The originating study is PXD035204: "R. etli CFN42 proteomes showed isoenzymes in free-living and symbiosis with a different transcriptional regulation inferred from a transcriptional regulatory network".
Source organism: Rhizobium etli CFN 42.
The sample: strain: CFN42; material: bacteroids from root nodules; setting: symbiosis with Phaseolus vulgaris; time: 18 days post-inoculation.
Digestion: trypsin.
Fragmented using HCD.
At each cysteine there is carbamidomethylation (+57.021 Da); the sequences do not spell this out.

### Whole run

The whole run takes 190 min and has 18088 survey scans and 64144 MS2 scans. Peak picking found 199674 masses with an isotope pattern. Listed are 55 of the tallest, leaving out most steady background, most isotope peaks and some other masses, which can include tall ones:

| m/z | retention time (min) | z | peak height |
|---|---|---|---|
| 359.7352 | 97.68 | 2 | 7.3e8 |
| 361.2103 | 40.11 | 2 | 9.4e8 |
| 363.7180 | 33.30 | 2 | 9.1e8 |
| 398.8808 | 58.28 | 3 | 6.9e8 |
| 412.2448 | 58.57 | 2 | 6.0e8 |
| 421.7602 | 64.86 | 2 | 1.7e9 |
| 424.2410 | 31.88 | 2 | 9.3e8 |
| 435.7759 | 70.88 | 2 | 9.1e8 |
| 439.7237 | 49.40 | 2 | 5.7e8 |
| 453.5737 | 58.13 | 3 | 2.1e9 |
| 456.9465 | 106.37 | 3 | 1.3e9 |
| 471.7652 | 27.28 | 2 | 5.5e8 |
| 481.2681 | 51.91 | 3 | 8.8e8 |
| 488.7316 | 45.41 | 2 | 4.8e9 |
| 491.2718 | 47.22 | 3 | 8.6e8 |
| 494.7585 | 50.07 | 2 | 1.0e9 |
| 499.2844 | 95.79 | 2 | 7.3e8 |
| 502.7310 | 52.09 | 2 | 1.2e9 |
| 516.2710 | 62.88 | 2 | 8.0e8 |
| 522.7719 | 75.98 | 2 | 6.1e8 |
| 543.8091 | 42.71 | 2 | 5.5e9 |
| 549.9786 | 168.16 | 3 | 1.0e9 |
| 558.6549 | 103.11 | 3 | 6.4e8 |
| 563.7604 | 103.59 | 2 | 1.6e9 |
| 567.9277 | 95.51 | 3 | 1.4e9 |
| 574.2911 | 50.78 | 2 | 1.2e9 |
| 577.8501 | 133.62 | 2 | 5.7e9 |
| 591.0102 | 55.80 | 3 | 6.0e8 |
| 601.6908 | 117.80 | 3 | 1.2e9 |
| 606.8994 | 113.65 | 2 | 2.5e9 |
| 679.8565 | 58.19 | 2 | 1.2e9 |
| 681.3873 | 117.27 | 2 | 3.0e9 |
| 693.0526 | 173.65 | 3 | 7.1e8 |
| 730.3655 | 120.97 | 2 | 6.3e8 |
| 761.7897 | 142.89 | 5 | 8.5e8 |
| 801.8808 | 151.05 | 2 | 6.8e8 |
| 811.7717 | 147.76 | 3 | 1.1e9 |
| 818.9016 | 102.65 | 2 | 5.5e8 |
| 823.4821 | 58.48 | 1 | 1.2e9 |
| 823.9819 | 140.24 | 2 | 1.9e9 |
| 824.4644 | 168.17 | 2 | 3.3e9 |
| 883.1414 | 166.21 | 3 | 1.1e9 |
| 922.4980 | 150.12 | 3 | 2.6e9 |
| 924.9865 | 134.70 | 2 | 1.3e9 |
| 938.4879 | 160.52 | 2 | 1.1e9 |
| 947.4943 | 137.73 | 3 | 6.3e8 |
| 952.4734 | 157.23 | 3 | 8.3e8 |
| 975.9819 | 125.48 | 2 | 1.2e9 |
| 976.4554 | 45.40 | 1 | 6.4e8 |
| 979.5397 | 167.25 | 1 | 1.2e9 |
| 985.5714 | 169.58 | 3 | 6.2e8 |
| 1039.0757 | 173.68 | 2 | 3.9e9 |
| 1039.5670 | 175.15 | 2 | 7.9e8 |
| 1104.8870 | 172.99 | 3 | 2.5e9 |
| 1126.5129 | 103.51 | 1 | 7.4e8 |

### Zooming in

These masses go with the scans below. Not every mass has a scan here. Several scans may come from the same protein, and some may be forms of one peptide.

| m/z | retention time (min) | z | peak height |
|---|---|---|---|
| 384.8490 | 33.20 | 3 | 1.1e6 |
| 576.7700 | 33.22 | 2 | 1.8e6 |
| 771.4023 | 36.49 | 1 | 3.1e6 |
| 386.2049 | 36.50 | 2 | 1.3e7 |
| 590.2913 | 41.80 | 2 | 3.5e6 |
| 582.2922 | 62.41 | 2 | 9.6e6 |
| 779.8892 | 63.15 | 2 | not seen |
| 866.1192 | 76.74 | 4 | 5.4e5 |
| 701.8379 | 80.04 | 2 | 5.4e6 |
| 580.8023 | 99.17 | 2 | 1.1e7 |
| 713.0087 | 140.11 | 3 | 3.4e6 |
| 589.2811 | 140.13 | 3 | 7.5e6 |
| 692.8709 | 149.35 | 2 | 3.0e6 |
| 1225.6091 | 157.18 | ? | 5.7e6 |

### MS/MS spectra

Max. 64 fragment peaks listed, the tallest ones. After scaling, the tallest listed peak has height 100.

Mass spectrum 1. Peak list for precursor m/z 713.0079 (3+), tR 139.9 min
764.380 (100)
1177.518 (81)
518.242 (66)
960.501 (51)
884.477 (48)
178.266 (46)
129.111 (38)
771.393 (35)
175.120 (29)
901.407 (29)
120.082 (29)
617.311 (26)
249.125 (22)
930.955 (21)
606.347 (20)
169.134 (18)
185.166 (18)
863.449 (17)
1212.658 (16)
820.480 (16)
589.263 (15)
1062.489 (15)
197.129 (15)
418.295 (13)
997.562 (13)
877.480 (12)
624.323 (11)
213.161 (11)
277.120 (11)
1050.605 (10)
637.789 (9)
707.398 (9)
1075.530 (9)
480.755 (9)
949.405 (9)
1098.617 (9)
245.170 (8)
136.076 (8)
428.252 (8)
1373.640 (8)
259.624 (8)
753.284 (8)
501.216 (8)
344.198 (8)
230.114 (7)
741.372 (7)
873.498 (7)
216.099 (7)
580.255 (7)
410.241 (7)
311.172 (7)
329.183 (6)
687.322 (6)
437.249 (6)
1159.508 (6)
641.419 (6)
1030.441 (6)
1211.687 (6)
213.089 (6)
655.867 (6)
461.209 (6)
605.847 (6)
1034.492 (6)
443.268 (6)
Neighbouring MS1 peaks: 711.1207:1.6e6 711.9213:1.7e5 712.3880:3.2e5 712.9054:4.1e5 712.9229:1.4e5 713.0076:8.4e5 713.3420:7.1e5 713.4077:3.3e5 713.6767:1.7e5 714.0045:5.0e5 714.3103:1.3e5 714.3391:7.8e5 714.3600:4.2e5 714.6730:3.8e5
Labelled peaks:
175.12  y1 +R
518.24  y4 +PMD
259.62  y4²⁺
617.31  y5 +V
764.38  y6 +F
863.45  y7 +V
960.50  y8 +P
480.76  y8²⁺
1075.53  y9 +D
930.96  y15²⁺
277.12  b2 +FE
753.28  b5 +CCR
949.41  b7 +PV
1062.49  b8 +L
1177.52  b9 +D
589.26  b9²⁺
637.79  b10²⁺ +P
1373.64  b11 +V
687.32  b11²⁺
501.22  y4-NH3
1159.51  b9-H2O
580.26  b9-H2O²⁺
249.13  a2
1034.49  a8
169.13  internal PV-CO
185.17  internal VL-CO
197.13  internal PV
213.09  internal DP
213.16  internal VL
344.20  internal PVF
443.27  internal PVFV
120.08  immonium F
Interpretation: FECCRPVLDPVFVPMDR - 99%

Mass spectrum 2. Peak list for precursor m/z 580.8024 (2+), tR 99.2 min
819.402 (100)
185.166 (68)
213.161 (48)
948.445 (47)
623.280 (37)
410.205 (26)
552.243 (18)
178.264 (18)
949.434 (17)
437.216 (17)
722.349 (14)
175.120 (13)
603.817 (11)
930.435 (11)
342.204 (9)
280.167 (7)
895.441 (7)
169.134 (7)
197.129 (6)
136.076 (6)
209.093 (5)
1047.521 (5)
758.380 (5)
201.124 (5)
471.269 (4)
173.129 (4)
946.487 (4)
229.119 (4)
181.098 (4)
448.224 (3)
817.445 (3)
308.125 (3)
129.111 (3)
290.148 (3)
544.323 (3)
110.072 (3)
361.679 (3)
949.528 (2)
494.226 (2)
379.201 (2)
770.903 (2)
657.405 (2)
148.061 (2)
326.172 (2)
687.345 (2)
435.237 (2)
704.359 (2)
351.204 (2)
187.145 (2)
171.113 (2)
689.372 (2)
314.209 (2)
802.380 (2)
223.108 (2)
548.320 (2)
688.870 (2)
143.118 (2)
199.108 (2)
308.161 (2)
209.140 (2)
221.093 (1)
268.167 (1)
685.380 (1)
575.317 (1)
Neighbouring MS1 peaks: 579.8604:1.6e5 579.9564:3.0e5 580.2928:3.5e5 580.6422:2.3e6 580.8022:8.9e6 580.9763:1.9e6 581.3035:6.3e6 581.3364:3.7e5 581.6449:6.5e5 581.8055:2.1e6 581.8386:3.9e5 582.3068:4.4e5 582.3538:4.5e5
Labelled peaks:
175.12  y1 +R
290.15  y2 +D
437.22  y3 +F
552.24  y4 +D
623.28  y5 +A
722.35  y6 +V
361.68  y6²⁺
819.40  y7 +P
410.21  y7²⁺
948.45  y8 +E
1047.52  y9 +V
213.16  b2 +LV
342.20  b3 +E
802.38  y7-NH3
930.44  y8-H2O
185.17  a2
314.21  a3
143.12  internal VA-CO
169.13  internal PV-CO
171.11  internal VA
197.13  internal PV
201.12  internal VE-CO
229.12  internal VE
268.17  internal PVA
308.16  internal VEP-H2O
326.17  internal VEP
Interpretation: LVEPVADFDR - 99%

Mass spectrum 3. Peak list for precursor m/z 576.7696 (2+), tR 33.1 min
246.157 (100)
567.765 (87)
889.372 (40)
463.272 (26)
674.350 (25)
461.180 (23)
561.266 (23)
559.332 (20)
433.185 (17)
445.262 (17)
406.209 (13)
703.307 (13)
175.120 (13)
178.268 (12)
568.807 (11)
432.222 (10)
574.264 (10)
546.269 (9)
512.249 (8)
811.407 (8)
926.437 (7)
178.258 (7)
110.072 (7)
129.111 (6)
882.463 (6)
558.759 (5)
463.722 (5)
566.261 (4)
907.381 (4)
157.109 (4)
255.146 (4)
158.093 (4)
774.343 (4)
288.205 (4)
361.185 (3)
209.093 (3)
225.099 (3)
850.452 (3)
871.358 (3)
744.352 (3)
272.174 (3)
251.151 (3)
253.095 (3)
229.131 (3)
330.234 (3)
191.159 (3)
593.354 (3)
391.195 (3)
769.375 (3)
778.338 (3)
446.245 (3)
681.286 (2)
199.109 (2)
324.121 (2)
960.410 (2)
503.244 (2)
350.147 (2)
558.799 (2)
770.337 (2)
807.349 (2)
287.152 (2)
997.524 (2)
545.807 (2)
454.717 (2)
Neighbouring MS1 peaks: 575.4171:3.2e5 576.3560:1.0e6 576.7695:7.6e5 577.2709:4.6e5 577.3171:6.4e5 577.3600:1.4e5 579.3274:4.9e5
Labelled peaks:
175.12  y1 +R
246.16  y2 +A
361.19  y3 +D
432.22  y4 +A
561.27  y5 +E
674.35  y6 +L
811.41  y7 +H
406.21  y7²⁺
926.44  y8 +D
463.72  y8²⁺
512.25  y9²⁺ +P
907.38  b8
157.11  y1-H2O
158.09  y1-NH3
229.13  y2-NH3
454.72  y8-H2O²⁺
503.24  y9-H2O²⁺
209.09  b2-H2O
324.12  b3-H2O
461.18  b4-H2O
574.26  b5-H2O
703.31  b6-H2O
774.34  b7-H2O
889.37  b8-H2O
960.41  b9-H2O
199.11  a2
567.77  prec-H2O²⁺
225.10  internal DH-CO
251.15  internal HL
253.10  internal DH
350.15  internal PDH
110.07  immonium H
Interpretation: EPDHLEADAR - 99%
Probable second peptide in the scan: FRQEHALPR [z=2] - y2 272.17, y5 593.35, b6 769.38, y7 850.45, b7 882.46

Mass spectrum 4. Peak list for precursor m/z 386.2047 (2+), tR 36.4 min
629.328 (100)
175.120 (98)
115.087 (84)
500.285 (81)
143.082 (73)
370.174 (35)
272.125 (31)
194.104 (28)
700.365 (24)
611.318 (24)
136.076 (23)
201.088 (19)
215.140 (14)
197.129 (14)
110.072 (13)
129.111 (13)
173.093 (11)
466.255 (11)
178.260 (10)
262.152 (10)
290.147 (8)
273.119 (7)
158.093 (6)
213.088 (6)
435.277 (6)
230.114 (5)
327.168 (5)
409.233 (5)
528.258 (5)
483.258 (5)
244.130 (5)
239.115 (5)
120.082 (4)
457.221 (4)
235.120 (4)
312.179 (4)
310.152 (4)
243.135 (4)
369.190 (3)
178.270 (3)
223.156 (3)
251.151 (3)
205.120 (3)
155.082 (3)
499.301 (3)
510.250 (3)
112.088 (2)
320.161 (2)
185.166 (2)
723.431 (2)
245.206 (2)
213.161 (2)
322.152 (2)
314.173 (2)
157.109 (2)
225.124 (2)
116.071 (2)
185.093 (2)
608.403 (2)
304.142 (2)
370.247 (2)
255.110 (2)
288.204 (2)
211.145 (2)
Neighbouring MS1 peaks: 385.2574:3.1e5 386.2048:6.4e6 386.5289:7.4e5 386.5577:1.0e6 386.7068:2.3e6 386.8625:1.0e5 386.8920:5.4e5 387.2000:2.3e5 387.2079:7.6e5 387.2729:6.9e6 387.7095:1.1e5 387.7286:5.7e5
Labelled peaks:
175.12  y1 +R
290.15  y2 +D
500.29  y4 +LP
629.33  y5 +E
700.37  y6 +A
143.08  b2 +AA
272.13  b3 +E
157.11  y1-H2O
158.09  y1-NH3
273.12  y2-NH3
369.19  y3-H2O
370.17  y3-NH3
483.26  y4-NH3
611.32  y5-H2O
115.09  a2
244.13  a3
173.09  internal AE-CO
185.09  internal PD-CO
201.09  internal AE
211.15  internal LP
213.09  internal PD
215.14  internal EL-CO
225.12  internal EL-H2O
243.14  internal EL
314.17  internal AEL
112.09  immonium R-NH3
Interpretation: AAELPDR - 98%
Probable second peptide in the scan: HTAFAYGPHR [z=3] - b2 239.12, b3 310.15, y2 312.18, y3 409.23, b4 457.22, y4 466.26, b5 528.26

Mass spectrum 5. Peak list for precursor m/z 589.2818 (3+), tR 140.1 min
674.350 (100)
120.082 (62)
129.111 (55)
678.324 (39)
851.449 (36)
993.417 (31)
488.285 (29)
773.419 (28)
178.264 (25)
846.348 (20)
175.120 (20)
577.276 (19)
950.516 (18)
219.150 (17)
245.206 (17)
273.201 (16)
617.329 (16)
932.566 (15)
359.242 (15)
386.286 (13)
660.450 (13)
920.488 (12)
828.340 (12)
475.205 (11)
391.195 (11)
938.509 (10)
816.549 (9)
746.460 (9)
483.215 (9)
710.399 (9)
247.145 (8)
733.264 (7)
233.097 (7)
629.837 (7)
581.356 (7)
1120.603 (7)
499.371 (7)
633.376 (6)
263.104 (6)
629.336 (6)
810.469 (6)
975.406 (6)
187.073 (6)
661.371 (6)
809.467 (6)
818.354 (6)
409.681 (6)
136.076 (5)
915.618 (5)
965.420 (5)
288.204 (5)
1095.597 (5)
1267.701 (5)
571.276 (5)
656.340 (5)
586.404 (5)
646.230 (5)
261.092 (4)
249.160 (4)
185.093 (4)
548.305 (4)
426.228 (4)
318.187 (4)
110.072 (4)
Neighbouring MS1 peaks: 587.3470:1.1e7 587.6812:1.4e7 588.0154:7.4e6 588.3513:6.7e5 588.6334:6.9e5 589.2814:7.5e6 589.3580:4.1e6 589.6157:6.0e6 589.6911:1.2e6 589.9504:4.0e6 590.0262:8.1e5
Labelled peaks:
175.12  y1 +R
288.20  y2 +L
359.24  y3 +A
488.29  y4 +E
617.33  y5 +E
674.35  y6 +G
773.42  y7 +V
920.49  y8 +F
1120.60  y10 +SL
629.34  y11²⁺ +H
263.10  b2 +FD
646.23  b5 +DMH
733.26  b6 +S
846.35  b7 +L
993.42  b8 +F
656.34  y6-H2O
828.34  b7-H2O
975.41  b8-H2O
818.35  a7
965.42  a8
187.07  internal GE
219.15  internal FV-CO
247.15  internal FV
110.07  immonium H
120.08  immonium F
629.84  y11²⁺ iso1
Interpretation: FDDMHSLFVGEEALR - 99%

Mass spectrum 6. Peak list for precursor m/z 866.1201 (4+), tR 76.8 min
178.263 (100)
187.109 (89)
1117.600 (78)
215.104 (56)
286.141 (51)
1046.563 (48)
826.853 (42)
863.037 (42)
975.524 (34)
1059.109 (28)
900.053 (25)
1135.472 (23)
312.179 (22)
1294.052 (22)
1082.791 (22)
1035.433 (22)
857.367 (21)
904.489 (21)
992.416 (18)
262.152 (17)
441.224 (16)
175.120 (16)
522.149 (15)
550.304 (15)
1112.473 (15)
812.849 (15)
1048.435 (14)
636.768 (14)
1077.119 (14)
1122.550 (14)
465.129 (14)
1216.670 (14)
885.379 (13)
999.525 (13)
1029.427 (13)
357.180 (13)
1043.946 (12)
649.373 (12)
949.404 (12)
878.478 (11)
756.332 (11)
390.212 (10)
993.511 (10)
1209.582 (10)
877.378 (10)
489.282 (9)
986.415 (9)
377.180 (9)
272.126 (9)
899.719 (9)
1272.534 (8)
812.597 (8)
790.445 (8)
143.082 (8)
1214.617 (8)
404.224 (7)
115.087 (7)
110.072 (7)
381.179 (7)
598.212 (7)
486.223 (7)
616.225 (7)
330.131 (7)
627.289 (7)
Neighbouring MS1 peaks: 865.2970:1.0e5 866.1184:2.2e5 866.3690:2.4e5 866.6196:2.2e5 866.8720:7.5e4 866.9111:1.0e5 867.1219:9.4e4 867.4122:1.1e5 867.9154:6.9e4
Labelled peaks:
175.12  y1 +R
312.18  y2 +H
441.22  y3 +E
627.29  y5 +AD
756.33  y6 +E
885.38  y7 +E
1048.44  y8 +Y
1135.47  y9 +S
1272.53  y10 +H
636.77  y10²⁺
826.85  y14²⁺
877.38  y15²⁺ +T
1043.95  y18²⁺ +GFE
1112.47  y19²⁺ +H
1294.05  y22²⁺ +PEH
863.04  y22³⁺
949.40  y24³⁺ +MQ
992.42  y25³⁺ +E
1035.43  y26³⁺ +E
1059.11  y27³⁺ +A
1082.79  y28³⁺ +A
215.10  b2 +DV
286.14  b3 +A
357.18  b4 +A
486.22  b5 +E
187.11  a2
115.09  internal AA-CO
143.08  internal AA
272.13  internal AAE
330.13  internal AEE
381.18  internal PPAD
110.07  immonium H
Interpretation: DVAAEEMQPEHHGFETPPADHSYEEADEHR picked at isotope +1 - 99%

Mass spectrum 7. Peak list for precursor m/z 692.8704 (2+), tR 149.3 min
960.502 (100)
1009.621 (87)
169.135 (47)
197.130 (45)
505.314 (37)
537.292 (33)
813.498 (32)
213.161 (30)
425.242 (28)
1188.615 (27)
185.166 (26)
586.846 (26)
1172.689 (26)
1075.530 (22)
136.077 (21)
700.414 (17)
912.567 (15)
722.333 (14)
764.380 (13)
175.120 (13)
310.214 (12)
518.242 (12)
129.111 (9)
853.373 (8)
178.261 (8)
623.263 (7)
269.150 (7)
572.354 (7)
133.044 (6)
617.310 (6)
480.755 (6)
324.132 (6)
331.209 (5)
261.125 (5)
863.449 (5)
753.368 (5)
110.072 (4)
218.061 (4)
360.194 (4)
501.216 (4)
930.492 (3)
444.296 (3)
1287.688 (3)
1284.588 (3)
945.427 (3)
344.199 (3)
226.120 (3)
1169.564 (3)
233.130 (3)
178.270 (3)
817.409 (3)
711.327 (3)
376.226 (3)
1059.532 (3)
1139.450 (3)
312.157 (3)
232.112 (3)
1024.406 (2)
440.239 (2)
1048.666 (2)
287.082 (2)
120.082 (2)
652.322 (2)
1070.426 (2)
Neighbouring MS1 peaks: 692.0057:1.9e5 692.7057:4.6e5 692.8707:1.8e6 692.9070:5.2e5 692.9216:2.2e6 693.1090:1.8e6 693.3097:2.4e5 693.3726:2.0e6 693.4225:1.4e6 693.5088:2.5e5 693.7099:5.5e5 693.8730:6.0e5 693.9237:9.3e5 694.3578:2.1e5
Relative to scan 1, this peptide measures about 752.28 Da lighter. Shared peaks include scan 1's y1, y4, y5, y6, y7, y8, y8²⁺ and y9. Shifted by that mass: that scan's b7 to 197.13 (b2 here), b8 to 310.21 (b3 here), b9 to 425.24 (b4 here).
Labelled peaks:
175.12  y1 +R
518.24  y4 +PMD
617.31  y5 +V
764.38  y6 +F
863.45  y7 +V
960.50  y8 +P
480.76  y8²⁺
1075.53  y9 +D
1188.62  y10 +L
1287.69  y11 +V
197.13  b2 +PV
310.21  b3 +L
425.24  b4 +D
501.22  y4-NH3
169.14  a2
185.17  internal VL-CO
213.16  internal VL
312.16  internal DPV
344.20  internal PVF
120.08  immonium F
Interpretation: PVLDPVFVPMDR - 99%

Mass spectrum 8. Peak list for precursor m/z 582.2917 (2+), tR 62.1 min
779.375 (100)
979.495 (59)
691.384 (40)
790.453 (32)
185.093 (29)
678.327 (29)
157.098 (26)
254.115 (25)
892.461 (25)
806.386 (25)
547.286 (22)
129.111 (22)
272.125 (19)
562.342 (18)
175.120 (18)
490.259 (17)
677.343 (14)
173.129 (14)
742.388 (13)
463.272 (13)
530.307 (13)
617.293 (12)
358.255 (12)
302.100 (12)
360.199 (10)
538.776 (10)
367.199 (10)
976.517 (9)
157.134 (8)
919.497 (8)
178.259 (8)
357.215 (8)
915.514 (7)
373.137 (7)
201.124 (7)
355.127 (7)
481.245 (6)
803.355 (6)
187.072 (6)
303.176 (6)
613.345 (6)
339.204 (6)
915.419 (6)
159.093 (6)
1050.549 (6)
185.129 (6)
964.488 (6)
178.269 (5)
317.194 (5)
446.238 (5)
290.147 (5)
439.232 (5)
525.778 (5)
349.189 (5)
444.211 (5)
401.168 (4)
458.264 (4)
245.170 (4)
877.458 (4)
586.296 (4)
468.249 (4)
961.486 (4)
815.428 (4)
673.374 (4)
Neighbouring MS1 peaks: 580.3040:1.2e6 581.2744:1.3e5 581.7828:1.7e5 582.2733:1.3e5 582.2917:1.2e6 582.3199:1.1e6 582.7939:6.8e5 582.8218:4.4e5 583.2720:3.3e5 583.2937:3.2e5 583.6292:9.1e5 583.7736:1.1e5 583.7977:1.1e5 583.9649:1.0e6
Labelled peaks:
175.12  y1 +R
317.19  y3 +AA
446.24  y4 +E
547.29  y5 +T
678.33  y6 +M
779.38  y7 +T
892.46  y8 +I
979.50  y9 +S
538.78  y10²⁺ +P
185.09  b2 +SP
272.13  b3 +S
961.49  y9-H2O
481.25  y9-H2O²⁺
254.12  b3-H2O
367.20  b4-H2O
468.25  b5-H2O
157.10  a2
173.13  internal SI-CO
201.12  internal SI
Interpretation: SPSITMTEAAR - 99%

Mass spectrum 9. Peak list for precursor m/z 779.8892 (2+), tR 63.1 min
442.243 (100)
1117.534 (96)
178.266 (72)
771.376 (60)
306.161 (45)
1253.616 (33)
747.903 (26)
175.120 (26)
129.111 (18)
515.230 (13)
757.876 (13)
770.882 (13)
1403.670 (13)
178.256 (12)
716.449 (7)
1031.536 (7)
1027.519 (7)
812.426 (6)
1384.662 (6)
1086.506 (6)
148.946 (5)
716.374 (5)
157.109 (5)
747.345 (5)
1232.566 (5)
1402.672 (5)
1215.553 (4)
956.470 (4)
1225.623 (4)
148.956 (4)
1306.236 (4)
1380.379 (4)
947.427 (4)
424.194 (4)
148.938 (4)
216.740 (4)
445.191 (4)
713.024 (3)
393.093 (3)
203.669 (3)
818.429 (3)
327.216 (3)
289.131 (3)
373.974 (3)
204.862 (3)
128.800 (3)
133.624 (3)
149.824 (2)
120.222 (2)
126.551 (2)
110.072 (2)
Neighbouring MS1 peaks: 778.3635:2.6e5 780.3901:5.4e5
Labelled peaks:
175.12  y1 +R
306.16  y2 +M
747.35  y6
947.43  y8 +AE
1117.53  y10 +GL
1232.57  y11 +D
1402.67  y13 +AV
327.22  b3 +RAV
442.24  b4 +D
812.43  b8
1027.52  b10 +NT
1253.62  b12 +PE
1384.66  b13 +M
157.11  y1-H2O
289.13  y2-NH3
515.23  y4-NH3
1225.62  a12
770.88  prec-H2O²⁺
771.38  prec-NH3²⁺
Interpretation: RAVDGLAENTPEMR - 99%

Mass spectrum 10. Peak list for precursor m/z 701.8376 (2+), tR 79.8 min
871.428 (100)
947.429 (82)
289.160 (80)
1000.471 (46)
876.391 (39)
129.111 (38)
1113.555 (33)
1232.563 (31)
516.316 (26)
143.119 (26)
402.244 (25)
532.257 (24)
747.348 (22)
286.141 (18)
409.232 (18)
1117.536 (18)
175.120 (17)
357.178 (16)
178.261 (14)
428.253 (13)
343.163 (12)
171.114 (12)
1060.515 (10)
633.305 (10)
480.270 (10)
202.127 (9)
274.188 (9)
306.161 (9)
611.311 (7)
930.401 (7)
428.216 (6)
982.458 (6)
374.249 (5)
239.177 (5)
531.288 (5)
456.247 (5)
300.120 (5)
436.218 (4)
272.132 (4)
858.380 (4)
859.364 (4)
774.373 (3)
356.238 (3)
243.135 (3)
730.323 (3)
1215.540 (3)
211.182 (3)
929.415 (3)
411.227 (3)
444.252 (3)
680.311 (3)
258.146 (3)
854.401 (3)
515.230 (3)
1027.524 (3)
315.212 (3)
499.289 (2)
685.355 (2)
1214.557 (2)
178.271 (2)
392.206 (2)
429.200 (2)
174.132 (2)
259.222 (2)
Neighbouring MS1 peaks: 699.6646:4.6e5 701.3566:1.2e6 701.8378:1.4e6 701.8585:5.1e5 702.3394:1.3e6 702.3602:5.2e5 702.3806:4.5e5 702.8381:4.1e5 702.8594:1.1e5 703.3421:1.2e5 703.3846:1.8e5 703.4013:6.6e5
Against scan 9, this peptide measures about 156.10 Da lighter. Recurring here: that scan's y1, y2, y6, y8, y10 and y11. Shifted by that mass: scan 9's b3 to 171.11 (b2 here), b4 to 286.14 (b3 here), b10 to 871.43 (b9 here).
Labelled peaks:
175.12  y1 +R
306.16  y2 +M
532.26  y4 +PE
633.31  y5 +T
747.35  y6 +N
876.39  y7 +E
947.43  y8 +A
1060.52  y9 +L
1117.54  y10 +G
1232.56  y11 +D
171.11  b2 +AV
286.14  b3 +D
343.16  b4 +G
456.25  b5 +L
871.43  b9
515.23  y4-NH3
730.32  y6-NH3
858.38  y7-H2O
859.36  y7-NH3
929.42  y8-H2O
930.40  y8-NH3
1214.56  y11-H2O
1215.54  y11-NH3
854.40  b9-NH3
143.12  a2
258.15  a3
428.25  a5
357.18  internal DGLA
428.22  internal LAEN
Interpretation: AVDGLAENTPEMR - 99%

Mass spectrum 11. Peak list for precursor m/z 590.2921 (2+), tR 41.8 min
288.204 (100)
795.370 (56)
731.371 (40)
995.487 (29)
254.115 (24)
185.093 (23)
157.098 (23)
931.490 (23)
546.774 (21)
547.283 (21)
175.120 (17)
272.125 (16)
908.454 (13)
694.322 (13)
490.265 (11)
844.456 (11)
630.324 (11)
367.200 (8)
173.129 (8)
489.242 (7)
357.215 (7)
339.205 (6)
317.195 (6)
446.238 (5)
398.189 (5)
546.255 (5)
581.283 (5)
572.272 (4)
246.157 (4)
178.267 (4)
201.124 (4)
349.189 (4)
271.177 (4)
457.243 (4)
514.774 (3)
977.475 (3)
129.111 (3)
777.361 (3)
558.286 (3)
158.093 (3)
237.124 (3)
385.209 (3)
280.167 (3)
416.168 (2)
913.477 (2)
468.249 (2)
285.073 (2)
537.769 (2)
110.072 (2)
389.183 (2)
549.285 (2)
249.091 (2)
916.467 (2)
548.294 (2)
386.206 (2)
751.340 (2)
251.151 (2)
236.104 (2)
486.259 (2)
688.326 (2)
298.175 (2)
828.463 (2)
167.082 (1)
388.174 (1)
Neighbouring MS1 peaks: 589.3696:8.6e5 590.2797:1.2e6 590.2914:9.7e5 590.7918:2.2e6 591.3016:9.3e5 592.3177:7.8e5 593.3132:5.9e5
Against scan 8, this peptide measures about 16.00 Da heavier. The peaks in common include that scan's b2, b3, y1, y3, y4 and y5. Moved by the same mass, divided by the ion's charge: scan 8's y6 to 694.32, y7 to 795.37, y8 to 908.45, y9 to 995.49, y10²⁺ to 546.77.
Labelled peaks:
175.12  y1 +R
246.16  y2 +A
317.20  y3 +A
446.24  y4 +E
547.28  y5 +T
694.32  y6 +M[+15.9949]
795.37  y7 +T
398.19  y7²⁺
908.45  y8 +I
995.49  y9 +S
546.77  y10²⁺ +P
185.09  b2 +SP
272.13  b3 +S
385.21  b4 +I
486.26  b5 +T
158.09  y1-NH3
630.32  y6-CH4SO
731.37  y7-CH4SO
777.36  y7-H2O
389.18  y7-H2O²⁺
844.46  y8-CH4SO
931.49  y9-CH4SO
977.48  y9-H2O
489.24  y9-H2O²⁺
514.77  y10-CH4SO²⁺
537.77  y10-H2O²⁺
167.08  b2-H2O
254.12  b3-H2O
367.20  b4-H2O
468.25  b5-H2O
157.10  a2
357.22  a4
581.28  prec-H2O²⁺
173.13  internal SI-CO
201.12  internal SI
249.09  internal TM[+15.9949]
280.17  internal PSI-H2O
298.18  internal PSI
Interpretation: SPSITM[+15.9949]TEAAR - 99%

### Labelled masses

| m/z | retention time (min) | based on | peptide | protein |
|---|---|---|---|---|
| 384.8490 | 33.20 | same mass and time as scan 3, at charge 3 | EPDHLEADAR | Hypothetical conserved protein (Q2K4Y0) |
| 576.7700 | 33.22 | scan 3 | EPDHLEADAR | Hypothetical conserved protein (Q2K4Y0) |
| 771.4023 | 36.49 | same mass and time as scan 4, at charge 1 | AAELPDR | Polysaccharide inhibition protein (Q8KLE5) |
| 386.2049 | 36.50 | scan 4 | AAELPDR | Polysaccharide inhibition protein (Q8KLE5) |
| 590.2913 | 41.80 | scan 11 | SPSITM[+15.9949]TEAAR | Polysaccharide inhibition protein (Q8KLE5) |
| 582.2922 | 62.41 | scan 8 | SPSITMTEAAR | Polysaccharide inhibition protein (Q8KLE5) |
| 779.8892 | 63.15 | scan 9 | RAVDGLAENTPEMR | Hypothetical conserved protein (Q2K4Y0) |
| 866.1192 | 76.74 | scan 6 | DVAAEEMQPEHHGFETPPADHSYEEADEHR picked at isotope +1 | Hypothetical conserved protein (Q2K4Y0) |
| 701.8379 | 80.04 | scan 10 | AVDGLAENTPEMR | Hypothetical conserved protein (Q2K4Y0) |
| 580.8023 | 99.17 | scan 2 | LVEPVADFDR | Hypothetical conserved protein (Q2K4Y0) |
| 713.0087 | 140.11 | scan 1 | FECCRPVLDPVFVPMDR | Polysaccharide inhibition protein (Q8KLE5) |
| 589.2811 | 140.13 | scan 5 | FDDMHSLFVGEEALR | Polysaccharide inhibition protein (Q8KLE5) |
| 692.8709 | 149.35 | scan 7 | PVLDPVFVPMDR | Polysaccharide inhibition protein (Q8KLE5) |
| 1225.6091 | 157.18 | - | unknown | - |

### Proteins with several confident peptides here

- Scans 1, 4, 5, 7, 8 and 11: 5 peptides of Polysaccharide inhibition protein (RHE_PD00258, Q8KLE5). These scans cover residues 70-76, 96-110, 143-153 and 155-171 of its 198 residues.
- Scans 2, 3, 6, 9 and 10: 5 peptides of Hypothetical conserved protein (RHE_CH03343, Q2K4Y0). These scans cover residues 10-23, 125-134, 190-219 and 269-278 of its 828 residues.